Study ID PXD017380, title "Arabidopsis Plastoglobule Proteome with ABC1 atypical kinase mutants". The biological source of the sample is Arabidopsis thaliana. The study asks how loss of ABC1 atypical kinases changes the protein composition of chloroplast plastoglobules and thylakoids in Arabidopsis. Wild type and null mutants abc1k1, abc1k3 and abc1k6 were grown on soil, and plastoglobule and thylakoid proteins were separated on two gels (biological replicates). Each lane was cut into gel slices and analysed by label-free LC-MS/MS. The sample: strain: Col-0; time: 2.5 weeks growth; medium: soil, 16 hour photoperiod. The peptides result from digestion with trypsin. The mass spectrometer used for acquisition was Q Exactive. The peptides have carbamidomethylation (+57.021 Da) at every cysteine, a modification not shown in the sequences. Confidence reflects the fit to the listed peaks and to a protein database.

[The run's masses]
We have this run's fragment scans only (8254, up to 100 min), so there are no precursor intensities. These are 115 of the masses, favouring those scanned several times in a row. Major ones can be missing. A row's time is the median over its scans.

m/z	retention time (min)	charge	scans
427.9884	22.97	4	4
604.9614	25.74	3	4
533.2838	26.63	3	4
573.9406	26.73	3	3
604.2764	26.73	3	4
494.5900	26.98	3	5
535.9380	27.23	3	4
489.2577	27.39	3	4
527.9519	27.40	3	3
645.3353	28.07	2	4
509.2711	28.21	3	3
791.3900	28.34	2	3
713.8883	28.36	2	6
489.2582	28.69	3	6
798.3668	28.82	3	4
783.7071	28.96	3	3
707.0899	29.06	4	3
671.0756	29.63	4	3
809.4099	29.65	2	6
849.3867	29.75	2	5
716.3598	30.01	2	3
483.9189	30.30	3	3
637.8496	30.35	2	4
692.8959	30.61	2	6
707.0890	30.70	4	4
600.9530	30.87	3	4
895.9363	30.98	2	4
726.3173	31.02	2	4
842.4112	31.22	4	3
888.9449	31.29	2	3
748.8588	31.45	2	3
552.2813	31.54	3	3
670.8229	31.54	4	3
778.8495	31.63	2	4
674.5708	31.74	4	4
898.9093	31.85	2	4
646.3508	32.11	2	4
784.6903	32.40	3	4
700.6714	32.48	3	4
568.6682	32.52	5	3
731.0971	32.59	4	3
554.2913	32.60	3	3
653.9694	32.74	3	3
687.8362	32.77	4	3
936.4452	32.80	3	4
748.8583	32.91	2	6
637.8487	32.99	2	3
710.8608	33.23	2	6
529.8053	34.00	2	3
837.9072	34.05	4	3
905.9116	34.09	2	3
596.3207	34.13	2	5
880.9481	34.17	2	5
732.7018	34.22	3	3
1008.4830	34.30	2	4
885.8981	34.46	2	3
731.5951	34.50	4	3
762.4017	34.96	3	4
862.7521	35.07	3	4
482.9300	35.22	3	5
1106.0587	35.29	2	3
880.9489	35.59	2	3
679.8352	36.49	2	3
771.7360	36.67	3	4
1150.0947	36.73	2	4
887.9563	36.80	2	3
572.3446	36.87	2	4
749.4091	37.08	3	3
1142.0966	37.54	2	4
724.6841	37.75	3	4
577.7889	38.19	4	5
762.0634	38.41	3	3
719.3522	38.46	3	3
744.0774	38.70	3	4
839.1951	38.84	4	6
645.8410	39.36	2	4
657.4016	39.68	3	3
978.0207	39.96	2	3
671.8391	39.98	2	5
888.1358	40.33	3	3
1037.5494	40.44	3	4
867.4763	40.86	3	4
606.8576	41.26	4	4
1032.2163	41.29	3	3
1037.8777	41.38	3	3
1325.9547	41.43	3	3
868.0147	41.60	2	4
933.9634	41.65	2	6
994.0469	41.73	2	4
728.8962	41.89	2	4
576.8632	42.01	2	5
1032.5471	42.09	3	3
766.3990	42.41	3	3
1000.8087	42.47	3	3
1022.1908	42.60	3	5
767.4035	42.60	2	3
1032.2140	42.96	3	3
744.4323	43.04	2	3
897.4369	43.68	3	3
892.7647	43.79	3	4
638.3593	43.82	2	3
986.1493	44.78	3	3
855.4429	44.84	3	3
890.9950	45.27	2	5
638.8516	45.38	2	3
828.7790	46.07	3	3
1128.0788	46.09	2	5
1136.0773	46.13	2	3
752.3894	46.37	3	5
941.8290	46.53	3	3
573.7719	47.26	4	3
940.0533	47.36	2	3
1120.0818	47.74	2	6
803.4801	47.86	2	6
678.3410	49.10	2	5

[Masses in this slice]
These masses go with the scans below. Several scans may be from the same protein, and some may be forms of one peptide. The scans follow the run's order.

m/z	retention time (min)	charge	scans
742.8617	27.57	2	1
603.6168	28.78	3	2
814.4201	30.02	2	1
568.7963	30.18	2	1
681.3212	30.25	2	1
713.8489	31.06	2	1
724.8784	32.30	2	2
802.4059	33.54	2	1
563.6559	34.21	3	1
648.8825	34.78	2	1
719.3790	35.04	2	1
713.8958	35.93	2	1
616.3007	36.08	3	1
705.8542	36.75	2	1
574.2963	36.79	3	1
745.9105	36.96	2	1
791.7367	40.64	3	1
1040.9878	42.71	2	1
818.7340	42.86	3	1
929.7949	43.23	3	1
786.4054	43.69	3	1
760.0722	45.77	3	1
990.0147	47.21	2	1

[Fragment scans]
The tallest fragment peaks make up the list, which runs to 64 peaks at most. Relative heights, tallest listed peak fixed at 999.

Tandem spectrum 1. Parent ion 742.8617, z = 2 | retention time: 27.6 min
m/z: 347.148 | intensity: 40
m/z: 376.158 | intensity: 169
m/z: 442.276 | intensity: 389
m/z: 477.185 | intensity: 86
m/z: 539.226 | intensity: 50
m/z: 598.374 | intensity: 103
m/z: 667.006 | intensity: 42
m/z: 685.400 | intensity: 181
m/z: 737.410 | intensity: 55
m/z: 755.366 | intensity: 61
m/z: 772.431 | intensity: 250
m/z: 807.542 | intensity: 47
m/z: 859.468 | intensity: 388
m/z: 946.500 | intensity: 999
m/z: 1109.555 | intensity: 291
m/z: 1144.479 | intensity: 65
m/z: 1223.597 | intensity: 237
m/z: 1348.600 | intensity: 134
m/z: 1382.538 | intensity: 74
Rank 1: FNNYSSSSGVPVAR [very strong]
From: hypothetical protein (AT9943_LOCUS20588, A0A7G2FDU6)
Explained peaks:
376.158,b3
442.276,y4
539.226,b4
598.374,y6
685.400,y7
772.431,y8
859.468,y9
946.500,y10
1109.555,y11
1223.597,y12

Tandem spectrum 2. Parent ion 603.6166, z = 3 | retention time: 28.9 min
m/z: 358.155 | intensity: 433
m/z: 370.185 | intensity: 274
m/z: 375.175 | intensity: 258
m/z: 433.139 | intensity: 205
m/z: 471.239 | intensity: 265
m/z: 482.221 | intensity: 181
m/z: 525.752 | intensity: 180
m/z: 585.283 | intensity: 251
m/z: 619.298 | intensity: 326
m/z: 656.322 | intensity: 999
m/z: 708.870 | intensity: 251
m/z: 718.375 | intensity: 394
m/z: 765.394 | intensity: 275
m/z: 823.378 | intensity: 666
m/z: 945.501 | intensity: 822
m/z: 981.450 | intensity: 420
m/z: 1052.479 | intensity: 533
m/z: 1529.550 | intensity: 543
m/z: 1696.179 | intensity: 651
Rank 1: GHYLNATAGTCE[+14.0157]EMIK [very weak]; alternatively GHYLNATAGTCE[+14.0157]EMLK [very weak]; alternatively GHYLNATAGTCEE[+14.0157]MIK [very weak]
From: Ribulose bisphosphate carboxylase large chain (rbcL, O03042) (or a close relative), if the peptide is right
Explained peaks, assuming the first:
358.155,b3
370.185,b7-H2O++
471.239,b4
482.221,y8-H2O++
585.283,b5
656.322,b6
823.378,y6
981.450,y8
1052.479,y9

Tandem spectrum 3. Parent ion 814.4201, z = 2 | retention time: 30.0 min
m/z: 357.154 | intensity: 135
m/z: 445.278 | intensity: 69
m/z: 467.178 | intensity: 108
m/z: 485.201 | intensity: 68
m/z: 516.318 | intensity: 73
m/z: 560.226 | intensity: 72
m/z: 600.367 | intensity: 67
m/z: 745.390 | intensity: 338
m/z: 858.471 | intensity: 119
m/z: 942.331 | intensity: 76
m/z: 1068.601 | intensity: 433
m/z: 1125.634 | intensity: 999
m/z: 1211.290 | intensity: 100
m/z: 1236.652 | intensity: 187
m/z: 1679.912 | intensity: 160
Rank 1: DGTTQGPLINDAAVQK [strong]
From: Succinate-semialdehyde dehydrogenase, mitochondrial (ALDH5F1, Q9SAK4)
Explained peaks:
445.278,y4
485.201,b5-H2O
516.318,y5
560.226,b6
745.390,y7
858.471,y8
1068.601,y10
1125.634,y11
1236.652,y12-NH3

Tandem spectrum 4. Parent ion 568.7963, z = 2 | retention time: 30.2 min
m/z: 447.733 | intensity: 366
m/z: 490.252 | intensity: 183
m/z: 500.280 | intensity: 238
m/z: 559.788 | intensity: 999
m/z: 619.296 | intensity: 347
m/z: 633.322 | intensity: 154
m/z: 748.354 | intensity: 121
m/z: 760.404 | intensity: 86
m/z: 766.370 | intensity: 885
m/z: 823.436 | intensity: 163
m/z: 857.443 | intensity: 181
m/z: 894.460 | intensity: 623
Rank 1: EIKFELDDK [very strong]
From: Chloroplast stem-loop binding protein of 41 kDa a, chloroplastic (CSP41A, Q9LYA9)
Explained peaks:
447.733,y7++
490.252,y4
559.788,p-H2O++
619.296,y5
748.354,y6-H2O
766.370,y6
857.443,b7-H2O
894.460,y7

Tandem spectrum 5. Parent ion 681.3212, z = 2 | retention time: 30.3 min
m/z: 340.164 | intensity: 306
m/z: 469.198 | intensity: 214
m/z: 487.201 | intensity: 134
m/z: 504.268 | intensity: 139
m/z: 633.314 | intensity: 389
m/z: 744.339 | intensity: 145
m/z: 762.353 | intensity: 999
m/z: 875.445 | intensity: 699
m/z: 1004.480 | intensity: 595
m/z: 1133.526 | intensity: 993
Rank 1: EVEEIEEEVEK [very strong]
From: Violaxanthin de-epoxidase, chloroplastic (VDE1, Q39249)
Explained peaks:
469.198,b4-H2O
487.201,b4
504.268,y4
633.314,y5
744.339,y6-H2O
762.353,y6
875.445,y7
1004.480,y8
1133.526,y9

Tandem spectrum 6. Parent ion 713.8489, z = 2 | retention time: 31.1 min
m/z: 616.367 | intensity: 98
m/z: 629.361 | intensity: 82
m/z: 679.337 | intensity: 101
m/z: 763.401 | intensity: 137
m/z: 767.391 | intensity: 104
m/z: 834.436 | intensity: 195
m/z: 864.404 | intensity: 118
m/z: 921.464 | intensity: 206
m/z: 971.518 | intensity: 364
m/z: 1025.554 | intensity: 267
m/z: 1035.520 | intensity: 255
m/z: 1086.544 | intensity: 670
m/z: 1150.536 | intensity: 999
Rank 1: LYDNSAM[+15.9949]ENLLK [very strong]
From: N-acyl-aliphatic-L-amino acid amidohydrolase (F20D10.340, Q9SZM2)
Explained peaks:
616.367,y5
763.401,y6
834.436,y7
921.464,y8
971.518,y9-CH4SO
1035.520,y9
1086.544,y10-CH4SO
1150.536,y10

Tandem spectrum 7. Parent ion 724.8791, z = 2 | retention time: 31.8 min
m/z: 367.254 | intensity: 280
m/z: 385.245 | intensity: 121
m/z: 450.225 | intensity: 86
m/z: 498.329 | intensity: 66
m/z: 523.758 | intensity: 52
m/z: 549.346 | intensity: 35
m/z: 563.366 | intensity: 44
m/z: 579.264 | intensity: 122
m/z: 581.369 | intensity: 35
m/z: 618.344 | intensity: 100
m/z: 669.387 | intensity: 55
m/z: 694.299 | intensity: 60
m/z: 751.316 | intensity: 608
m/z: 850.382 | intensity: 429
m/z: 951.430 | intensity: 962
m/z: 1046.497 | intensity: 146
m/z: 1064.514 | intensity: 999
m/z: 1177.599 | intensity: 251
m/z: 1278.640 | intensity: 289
Rank 1: AVTILTVGDESSEK [very strong]
From: Chloroplast stem-loop binding protein of 41 kDa a, chloroplastic (CSP41A, Q9LYA9)
Explained peaks:
385.245,b4
450.225,y4
498.329,b5
523.758,y10-H2O++
579.264,y5
581.369,b6-H2O
694.299,y6
751.316,y7
850.382,y8
951.430,y9
1046.497,y10-H2O
1064.514,y10
1177.599,y11
1278.640,y12

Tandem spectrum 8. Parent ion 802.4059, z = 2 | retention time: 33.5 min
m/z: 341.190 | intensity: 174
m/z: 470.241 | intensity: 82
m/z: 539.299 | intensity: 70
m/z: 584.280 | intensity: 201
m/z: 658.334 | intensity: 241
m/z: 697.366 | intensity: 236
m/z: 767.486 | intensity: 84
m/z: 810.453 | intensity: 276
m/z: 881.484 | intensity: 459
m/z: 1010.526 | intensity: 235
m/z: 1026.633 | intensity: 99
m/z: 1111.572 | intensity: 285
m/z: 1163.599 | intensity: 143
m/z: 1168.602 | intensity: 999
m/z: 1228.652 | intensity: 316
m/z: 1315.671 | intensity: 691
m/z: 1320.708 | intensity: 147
Rank 1: GVMFGTEALLNEHGK at M+1 [very strong]
From: Glutamate dehydrogenase 1 (GDH1, Q43314)
Explained peaks:
341.190,y3
470.241,y4
584.280,y5
658.334,y12++
697.366,y6
810.453,y7
881.484,y8
1010.526,y9
1111.572,y10
1168.602,y11
1315.671,y12

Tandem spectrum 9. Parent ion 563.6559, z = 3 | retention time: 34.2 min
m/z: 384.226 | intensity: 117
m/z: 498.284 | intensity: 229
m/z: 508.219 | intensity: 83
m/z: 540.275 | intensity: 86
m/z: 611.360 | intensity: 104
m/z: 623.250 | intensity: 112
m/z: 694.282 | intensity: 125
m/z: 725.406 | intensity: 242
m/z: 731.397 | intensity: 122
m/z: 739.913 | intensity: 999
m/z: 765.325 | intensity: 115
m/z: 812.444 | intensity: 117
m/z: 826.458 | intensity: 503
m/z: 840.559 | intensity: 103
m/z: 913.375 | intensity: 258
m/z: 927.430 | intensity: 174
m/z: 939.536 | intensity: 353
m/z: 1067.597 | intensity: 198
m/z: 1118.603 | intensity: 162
Rank 1: PIPGSGLQLTNISHVR [strong]
From: Chloroplast stem-loop binding protein of 41 kDa a, chloroplastic (CSP41A, Q9LYA9)
Explained peaks:
498.284,y4
540.275,internal PGSGLQ
611.360,y5
725.406,y6
731.397,y14-NH3++
739.913,y14++
826.458,y7
939.536,y8
1067.597,y9

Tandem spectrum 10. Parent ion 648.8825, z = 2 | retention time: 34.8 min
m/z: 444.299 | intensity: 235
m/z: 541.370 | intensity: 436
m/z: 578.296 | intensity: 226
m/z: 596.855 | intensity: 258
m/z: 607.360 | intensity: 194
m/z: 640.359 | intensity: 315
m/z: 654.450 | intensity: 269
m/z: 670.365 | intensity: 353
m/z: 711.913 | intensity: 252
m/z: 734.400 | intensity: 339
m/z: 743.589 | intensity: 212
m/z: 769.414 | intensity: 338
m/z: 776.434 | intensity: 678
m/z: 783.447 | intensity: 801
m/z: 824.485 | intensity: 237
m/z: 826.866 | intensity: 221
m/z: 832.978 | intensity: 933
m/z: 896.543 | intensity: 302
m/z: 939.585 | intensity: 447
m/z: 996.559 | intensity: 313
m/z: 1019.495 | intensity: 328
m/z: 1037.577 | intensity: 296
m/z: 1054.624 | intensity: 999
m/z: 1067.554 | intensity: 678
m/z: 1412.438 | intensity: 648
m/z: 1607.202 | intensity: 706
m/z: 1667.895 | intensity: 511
Rank 1: NKDGIDIPALLK [strong]
From: Glutamate dehydrogenase 1 (GDH1, Q43314)
Explained peaks:
541.370,y5
640.359,p-NH3++
654.450,y6
939.585,y9
1037.577,b10
1054.624,y10

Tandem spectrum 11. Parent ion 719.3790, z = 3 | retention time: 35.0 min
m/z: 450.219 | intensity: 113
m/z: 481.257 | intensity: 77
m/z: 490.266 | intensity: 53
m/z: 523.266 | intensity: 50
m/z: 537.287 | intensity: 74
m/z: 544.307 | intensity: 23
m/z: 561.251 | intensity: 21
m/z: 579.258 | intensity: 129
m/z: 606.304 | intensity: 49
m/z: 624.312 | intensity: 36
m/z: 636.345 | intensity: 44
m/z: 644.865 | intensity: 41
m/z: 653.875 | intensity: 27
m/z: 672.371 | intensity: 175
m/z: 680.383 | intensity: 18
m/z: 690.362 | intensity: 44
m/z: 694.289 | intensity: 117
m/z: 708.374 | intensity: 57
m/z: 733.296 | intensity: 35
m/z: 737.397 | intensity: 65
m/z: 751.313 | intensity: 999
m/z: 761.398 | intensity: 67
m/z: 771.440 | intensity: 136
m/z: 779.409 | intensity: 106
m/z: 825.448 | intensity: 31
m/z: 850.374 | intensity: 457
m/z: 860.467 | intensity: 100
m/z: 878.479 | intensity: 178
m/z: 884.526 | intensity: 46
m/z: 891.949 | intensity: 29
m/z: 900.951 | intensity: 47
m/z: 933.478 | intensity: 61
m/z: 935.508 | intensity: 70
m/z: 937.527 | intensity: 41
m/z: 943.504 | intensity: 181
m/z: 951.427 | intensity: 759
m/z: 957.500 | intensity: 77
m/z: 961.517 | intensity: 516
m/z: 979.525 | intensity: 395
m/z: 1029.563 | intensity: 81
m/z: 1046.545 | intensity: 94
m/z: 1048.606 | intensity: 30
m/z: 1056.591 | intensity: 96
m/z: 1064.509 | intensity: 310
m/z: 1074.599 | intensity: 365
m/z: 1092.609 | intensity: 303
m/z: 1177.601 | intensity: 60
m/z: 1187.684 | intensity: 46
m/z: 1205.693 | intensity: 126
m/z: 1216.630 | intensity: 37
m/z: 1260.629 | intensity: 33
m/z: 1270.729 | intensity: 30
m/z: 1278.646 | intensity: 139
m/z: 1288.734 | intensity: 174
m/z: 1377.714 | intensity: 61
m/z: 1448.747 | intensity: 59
Relative to scan 7, this peptide measures about 707.37 Da heavier. Recurring here: scan 7's y5, y6, y7, y8, y9, y10, y11 and y12. Shifted by that mass: scan 7's b4 to 1092.609 (b11 here), b5 to 1205.693 (b12 here).
Rank 1: ELLSAGHAVTILTVGDESSEK [very strong]
From: Chloroplast stem-loop binding protein of 41 kDa a, chloroplastic (CSP41A, Q9LYA9)
Explained peaks:
450.219,y4
481.257,b10-H2O++
490.266,b10++
561.251,y5-H2O
579.258,y5
644.865,b13-H2O++
653.875,b13++
690.362,b7-H2O
694.289,y6
708.374,b7
733.296,y7-H2O
751.313,y7
761.398,b8-H2O
779.409,b8
850.374,y8
860.467,b9-H2O
878.479,b9
891.949,y18-H2O++
900.951,y18++
951.427,y9
957.500,y19++
961.517,b10-H2O
979.525,b10
1064.509,y10
1074.599,b11-H2O
1092.609,b11
1177.601,y11
1187.684,b12-H2O
1205.693,b12
1260.629,y12-H2O
1278.646,y12
1288.734,b13-H2O
1377.714,y13
1448.747,y14

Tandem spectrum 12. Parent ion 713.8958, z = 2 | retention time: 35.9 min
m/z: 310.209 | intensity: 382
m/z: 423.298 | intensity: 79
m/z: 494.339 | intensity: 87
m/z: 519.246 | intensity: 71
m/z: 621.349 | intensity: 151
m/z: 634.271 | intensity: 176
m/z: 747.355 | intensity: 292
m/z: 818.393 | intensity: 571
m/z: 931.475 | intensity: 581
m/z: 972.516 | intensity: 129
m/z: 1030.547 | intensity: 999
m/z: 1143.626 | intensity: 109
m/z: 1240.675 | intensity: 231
Rank 1: SVPIVLAIDDEQK [very strong]
From: ATP sulfurylase 1, chloroplastic (APS1, Q9LIK9)
Explained peaks:
423.298,internal PIVL
494.339,internal PIVLA
519.246,y4
634.271,y5
747.355,y6
818.393,y7
931.475,y8
1030.547,y9
1143.626,y10
1240.675,y11

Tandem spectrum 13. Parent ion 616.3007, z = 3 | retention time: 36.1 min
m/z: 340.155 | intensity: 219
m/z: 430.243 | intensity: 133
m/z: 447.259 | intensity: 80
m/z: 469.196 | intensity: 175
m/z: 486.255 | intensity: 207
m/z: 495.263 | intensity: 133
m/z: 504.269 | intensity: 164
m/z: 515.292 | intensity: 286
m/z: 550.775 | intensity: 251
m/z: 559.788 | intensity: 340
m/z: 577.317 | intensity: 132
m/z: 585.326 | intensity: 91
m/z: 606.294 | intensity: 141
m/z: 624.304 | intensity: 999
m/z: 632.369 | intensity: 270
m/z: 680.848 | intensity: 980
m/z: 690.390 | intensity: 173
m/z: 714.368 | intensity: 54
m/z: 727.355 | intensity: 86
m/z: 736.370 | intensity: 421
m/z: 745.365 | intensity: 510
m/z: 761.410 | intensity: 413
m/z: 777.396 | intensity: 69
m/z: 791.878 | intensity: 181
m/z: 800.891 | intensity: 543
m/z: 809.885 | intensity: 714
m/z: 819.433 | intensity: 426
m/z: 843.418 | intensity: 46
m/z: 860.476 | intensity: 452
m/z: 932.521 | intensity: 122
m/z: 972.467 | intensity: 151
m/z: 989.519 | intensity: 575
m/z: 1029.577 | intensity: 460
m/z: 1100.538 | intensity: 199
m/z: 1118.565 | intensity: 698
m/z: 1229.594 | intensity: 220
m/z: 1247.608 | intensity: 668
Compared with scan 5, this peptide measures about 485.25 Da heavier. Recurring here: that scan's y4. Shifted by that mass: that scan's y5 to 1118.565 (y9 here), y6 to 1247.608 (y10 here).
Rank 1: EVEEIEEEVEKEVEK [very strong]
From: Violaxanthin de-epoxidase, chloroplastic (VDE1, Q39249)
Explained peaks:
340.155,b3-H2O
469.196,b4-H2O
486.255,y4-H2O
495.263,y8++
504.269,y4
550.775,y9-H2O++
559.788,y9++
624.304,y10++
632.369,y5
680.848,y11++
736.370,y12-H2O++
745.365,y12++
761.410,y6
800.891,y13-H2O++
809.885,y13++
860.476,y7
989.519,y8
1100.538,y9-H2O
1118.565,y9
1229.594,y10-H2O
1247.608,y10

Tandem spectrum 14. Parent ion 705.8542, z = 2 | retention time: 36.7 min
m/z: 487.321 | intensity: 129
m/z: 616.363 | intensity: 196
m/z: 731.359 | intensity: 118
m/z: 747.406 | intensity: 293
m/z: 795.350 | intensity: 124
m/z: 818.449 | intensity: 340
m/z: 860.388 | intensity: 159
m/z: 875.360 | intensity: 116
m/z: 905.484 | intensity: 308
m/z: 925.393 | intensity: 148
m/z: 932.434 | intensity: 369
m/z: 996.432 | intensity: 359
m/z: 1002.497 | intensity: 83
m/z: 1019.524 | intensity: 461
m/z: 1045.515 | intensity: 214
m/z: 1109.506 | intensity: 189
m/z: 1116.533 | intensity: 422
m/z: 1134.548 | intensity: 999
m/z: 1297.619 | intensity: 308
Against scan 6, this peptide measures about 15.99 Da lighter. Recurring here: that scan's y5. Moved by the same mass: scan 6's y6 to 747.406, y7 to 818.449, y8 to 905.484, y9 to 1019.524, y10 to 1134.548.
Rank 1: LYDNSAMENLLK [very strong]
From: N-acyl-aliphatic-L-amino acid amidohydrolase (F20D10.340, Q9SZM2)
Explained peaks:
487.321,y4
616.363,y5
747.406,y6
795.350,b7
818.449,y7
905.484,y8
1002.497,y9-NH3
1019.524,y9
1116.533,y10-H2O
1134.548,y10
1297.619,y11

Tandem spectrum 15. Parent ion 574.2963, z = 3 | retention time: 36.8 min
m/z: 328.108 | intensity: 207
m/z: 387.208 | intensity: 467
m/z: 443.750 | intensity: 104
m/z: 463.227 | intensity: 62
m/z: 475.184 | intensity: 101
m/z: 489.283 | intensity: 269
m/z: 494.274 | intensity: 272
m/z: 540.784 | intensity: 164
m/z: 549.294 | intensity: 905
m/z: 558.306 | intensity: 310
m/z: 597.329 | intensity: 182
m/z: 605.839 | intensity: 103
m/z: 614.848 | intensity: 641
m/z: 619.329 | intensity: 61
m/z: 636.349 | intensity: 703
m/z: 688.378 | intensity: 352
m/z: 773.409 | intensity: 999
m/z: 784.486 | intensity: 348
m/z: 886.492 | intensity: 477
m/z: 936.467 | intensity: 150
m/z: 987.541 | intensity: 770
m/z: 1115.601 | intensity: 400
Rank 1: ESEFLQTLHFNSLR [very strong]
From: ATP sulfurylase 1, chloroplastic (APS1, Q9LIK9)
Explained peaks:
387.208,y6++
443.750,y7++
475.184,b4-H2O
489.283,y4
494.274,y8++
549.294,y9-H2O++
558.306,y9++
605.839,y10-H2O++
614.848,y10++
636.349,y5
688.378,y11++
773.409,y6
886.492,y7
987.541,y8
1115.601,y9

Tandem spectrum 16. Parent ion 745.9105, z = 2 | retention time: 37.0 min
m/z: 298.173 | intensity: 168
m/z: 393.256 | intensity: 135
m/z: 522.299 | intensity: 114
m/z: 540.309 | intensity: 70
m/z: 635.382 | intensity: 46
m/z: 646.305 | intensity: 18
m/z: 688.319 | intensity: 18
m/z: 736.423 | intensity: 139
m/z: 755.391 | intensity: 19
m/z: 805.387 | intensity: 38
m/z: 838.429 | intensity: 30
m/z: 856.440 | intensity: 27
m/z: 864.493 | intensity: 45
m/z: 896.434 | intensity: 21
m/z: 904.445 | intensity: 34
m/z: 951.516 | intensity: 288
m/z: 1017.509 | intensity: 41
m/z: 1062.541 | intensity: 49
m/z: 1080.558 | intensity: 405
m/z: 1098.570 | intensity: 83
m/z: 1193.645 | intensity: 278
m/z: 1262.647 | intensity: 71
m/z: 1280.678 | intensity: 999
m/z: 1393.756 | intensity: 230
Rank 1: PLSLESQTIEFVK [very strong]
From: N-acyl-aliphatic-L-amino acid amidohydrolase (F20D10.340, Q9SZM2)
Explained peaks:
298.173,b3
393.256,y3
522.299,y4
540.309,b5
635.382,y5
736.423,y6
755.391,b7
838.429,b8-H2O
856.440,b8
864.493,y7
951.516,y8
1062.541,y9-H2O
1080.558,y9
1098.570,b10
1193.645,y10
1262.647,y11-H2O
1280.678,y11
1393.756,y12

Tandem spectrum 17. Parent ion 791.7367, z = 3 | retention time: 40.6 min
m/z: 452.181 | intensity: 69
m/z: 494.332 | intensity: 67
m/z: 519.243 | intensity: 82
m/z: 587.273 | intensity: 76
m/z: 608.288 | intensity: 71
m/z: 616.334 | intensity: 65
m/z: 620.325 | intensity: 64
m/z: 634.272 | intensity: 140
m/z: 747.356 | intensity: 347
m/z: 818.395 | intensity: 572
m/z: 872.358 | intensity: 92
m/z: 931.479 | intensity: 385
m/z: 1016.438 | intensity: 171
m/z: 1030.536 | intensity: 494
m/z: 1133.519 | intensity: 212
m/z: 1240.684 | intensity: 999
Relative to scan 12, the neutral mass is about 946.41 Da heavier. The peaks in common include that scan's y4, y5, y6, y7, y8 and y11.
Rank 1: LDDGSVVNM[+15.9949]SVPIVLAIDDEQK [strong]
From: ATP sulfurylase 1, chloroplastic (APS1, Q9LIK9)
Explained peaks:
519.243,y4
587.273,b6
634.272,y5
747.356,y6
818.395,y7
931.479,y8
1016.438,b10-H2O
1133.519,b11
1240.684,y11

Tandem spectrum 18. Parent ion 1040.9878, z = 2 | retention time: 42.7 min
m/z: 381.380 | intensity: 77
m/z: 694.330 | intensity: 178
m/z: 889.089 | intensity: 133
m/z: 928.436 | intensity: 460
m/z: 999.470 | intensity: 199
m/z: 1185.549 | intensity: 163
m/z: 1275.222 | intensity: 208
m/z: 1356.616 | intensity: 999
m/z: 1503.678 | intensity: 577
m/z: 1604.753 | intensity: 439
Rank 1: YLAETFGNWASFRPQYM [strong]
From: Chloroplast stem-loop binding protein of 41 kDa a, chloroplastic (CSP41A, Q9LYA9)
Explained peaks:
694.330,y5
928.436,y7
999.470,y8
1185.549,y9
1356.616,y11
1503.678,y12
1604.753,y13

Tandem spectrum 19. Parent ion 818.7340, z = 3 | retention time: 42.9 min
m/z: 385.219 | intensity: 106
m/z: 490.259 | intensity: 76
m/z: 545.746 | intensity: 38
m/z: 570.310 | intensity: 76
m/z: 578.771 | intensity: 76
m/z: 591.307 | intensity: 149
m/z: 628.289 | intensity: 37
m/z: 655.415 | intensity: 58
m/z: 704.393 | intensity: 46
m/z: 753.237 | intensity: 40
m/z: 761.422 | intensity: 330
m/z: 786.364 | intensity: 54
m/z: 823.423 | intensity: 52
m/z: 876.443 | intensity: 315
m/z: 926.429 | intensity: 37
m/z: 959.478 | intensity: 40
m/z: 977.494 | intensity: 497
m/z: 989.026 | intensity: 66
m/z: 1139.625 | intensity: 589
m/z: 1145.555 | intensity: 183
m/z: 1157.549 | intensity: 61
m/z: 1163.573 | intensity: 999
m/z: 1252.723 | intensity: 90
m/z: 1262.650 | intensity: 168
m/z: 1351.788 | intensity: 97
Rank 1: VAAESSTGTWTTVWTDGLTSLDR [strong]
From: Ribulose bisphosphate carboxylase large chain (rbcL, O03042)
Explained peaks:
385.219,y3-H2O
490.259,y4
591.307,y5
628.289,b7-H2O
704.393,y6
761.422,y7
786.364,b9-H2O
876.443,y8
959.478,y9-H2O
977.494,y9
1145.555,y10-H2O
1163.573,y10
1262.650,y11

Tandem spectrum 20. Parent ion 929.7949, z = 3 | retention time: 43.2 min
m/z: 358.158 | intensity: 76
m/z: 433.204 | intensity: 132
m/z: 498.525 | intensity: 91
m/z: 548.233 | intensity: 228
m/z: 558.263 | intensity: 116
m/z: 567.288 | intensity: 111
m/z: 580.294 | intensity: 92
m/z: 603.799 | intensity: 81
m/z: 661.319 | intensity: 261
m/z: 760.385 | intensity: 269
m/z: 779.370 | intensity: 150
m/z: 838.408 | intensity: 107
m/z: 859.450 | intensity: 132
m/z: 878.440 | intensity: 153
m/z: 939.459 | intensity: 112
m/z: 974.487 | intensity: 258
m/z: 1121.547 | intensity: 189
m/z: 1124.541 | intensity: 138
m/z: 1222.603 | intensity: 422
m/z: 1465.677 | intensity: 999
Rank 1: TVWGNPANVANVVGGETFDVVLDNN[+0.9840]GK [moderate]; alternatively TVWGNPANVANVVGGETFDVVLDN[+0.9840]NGK [very weak]
From: Chloroplast stem-loop binding protein of 41 kDa a, chloroplastic (CSP41A, Q9LYA9)
Explained peaks, assuming the first:
433.204,y4
548.233,y5
558.263,b5
567.288,internal PANVAN
661.319,y6
760.385,y7
859.450,y8
939.459,b9
974.487,y9
1121.547,y10
1124.541,b11
1222.603,y11
1465.677,y14

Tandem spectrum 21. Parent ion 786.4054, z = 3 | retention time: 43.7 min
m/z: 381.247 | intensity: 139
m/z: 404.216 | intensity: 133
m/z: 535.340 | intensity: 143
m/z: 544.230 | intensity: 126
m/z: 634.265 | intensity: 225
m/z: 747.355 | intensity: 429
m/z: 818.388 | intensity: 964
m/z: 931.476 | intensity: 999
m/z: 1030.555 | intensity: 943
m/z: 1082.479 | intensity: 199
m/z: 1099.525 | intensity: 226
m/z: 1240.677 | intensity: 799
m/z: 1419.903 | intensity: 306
Against scan 17, this peptide measures about 15.99 Da lighter. Shared peaks include scan 17's y5, y6, y7, y8 and y11.
Rank 1: LDDGSVVNMSVPIVLAIDDEQK [strong]
From: ATP sulfurylase 1, chloroplastic (APS1, Q9LIK9)
Explained peaks:
404.216,y3
634.265,y5
747.355,y6
818.388,y7
931.476,y8
1030.555,y9
1099.525,b11-H2O
1240.677,y11

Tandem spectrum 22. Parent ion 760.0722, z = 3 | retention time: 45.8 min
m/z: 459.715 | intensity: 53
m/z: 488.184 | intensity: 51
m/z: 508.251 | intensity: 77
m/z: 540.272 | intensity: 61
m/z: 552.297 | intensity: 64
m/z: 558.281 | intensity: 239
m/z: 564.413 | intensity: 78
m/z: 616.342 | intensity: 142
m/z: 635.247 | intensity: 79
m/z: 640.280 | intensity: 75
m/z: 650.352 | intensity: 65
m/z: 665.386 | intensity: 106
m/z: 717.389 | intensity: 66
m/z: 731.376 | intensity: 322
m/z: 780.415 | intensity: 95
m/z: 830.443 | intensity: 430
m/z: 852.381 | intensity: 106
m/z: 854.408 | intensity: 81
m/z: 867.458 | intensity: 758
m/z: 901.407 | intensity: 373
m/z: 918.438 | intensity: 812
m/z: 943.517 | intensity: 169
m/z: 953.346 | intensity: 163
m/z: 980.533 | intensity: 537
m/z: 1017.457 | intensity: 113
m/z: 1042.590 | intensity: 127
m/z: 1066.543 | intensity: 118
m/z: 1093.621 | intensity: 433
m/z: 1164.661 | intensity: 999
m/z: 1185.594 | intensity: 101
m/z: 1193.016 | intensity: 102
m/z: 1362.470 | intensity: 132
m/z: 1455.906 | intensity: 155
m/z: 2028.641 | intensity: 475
Rank 1: VALFNSDGNPVAILSDIEIYK [strong]
From: ATP sulfurylase 1, chloroplastic (APS1, Q9LIK9)
Explained peaks:
552.297,y4
665.386,y5
780.415,y6
867.458,y7
901.407,b9-NH3
918.438,b9
980.533,y8
1093.621,y9
1164.661,y10
1185.594,b12

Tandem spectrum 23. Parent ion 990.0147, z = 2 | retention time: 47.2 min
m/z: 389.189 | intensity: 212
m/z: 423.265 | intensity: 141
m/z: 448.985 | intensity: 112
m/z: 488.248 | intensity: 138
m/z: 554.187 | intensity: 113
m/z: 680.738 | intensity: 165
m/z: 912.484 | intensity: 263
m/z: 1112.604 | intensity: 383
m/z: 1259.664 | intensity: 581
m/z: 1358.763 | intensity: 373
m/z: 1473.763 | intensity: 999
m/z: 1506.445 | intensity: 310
Rank 1: TFTGVDVFTVFQDVYLK [strong]
From: Probable plastid-lipid-associated protein 12, chloroplastic (PAP12, Q8LAP6)
Explained peaks:
389.189,b4-H2O
423.265,y3
488.248,b5-H2O
912.484,y7
1112.604,y9
1259.664,y10
1473.763,y12

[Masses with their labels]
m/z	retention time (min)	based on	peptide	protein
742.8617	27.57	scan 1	FNNYSSSSGVPVAR	hypothetical protein (A0A7G2FDU6)
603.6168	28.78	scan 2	GHYLNATAGTCE[+14.0157]EMIK (only a guess)	rbcL (or a close relative), if the peptide is right
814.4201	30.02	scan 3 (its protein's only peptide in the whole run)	DGTTQGPLINDAAVQK	ALDH5F1 (rests on one peptide)
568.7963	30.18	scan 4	EIKFELDDK	CSP41A
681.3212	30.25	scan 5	EVEEIEEEVEK	VDE1
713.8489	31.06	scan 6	LYDNSAM[+15.9949]ENLLK	F20D10.340
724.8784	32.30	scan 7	AVTILTVGDESSEK	CSP41A
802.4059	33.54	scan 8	GVMFGTEALLNEHGK at M+1	GDH1
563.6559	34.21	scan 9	PIPGSGLQLTNISHVR	CSP41A
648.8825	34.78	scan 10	NKDGIDIPALLK	GDH1
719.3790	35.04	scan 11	ELLSAGHAVTILTVGDESSEK	CSP41A
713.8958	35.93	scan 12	SVPIVLAIDDEQK	APS1
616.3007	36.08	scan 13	EVEEIEEEVEKEVEK	VDE1
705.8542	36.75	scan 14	LYDNSAMENLLK	F20D10.340
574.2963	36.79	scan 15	ESEFLQTLHFNSLR	APS1
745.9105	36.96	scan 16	PLSLESQTIEFVK	F20D10.340
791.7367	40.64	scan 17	LDDGSVVNM[+15.9949]SVPIVLAIDDEQK	APS1
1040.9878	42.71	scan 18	YLAETFGNWASFRPQYM	CSP41A
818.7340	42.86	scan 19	VAAESSTGTWTTVWTDGLTSLDR	rbcL
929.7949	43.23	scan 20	TVWGNPANVANVVGGETFDVVLDNN[+0.9840]GK (site uncertain)	CSP41A
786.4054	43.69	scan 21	LDDGSVVNMSVPIVLAIDDEQK	APS1
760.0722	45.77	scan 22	VALFNSDGNPVAILSDIEIYK	APS1
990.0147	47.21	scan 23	TFTGVDVFTVFQDVYLK	PAP12

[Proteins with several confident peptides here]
- Scans 4, 7, 9, 11, 18 and 20: 6 peptides of Chloroplast stem-loop binding protein of 41 kDa a, chloroplastic (CSP41A, Q9LYA9). These scans cover residues 102-122, 141-167, 222-238, 262-277 and 387-395 of its 406 residues.
- Scans 5 and 13: 2 peptides of Violaxanthin de-epoxidase, chloroplastic (VDE1, Q39249). These scans cover residues 386-400 of its 462 residues.
- Scans 6, 14 and 16: 2 peptides of N-acyl-aliphatic-L-amino acid amidohydrolase (F20D10.340, Q9SZM2). These scans cover residues 56-68 and 222-233 of its 753 residues.
- Scans 8 and 10: 2 peptides of Glutamate dehydrogenase 1 (GDH1, Q43314). These scans cover residues 188-202 and 244-255 of its 411 residues.
- Scans 12, 15, 17, 21 and 22: 4 peptides of ATP sulfurylase 1, chloroplastic (APS1, Q9LIK9). These scans cover residues 108-143 and 152-172 of its 463 residues.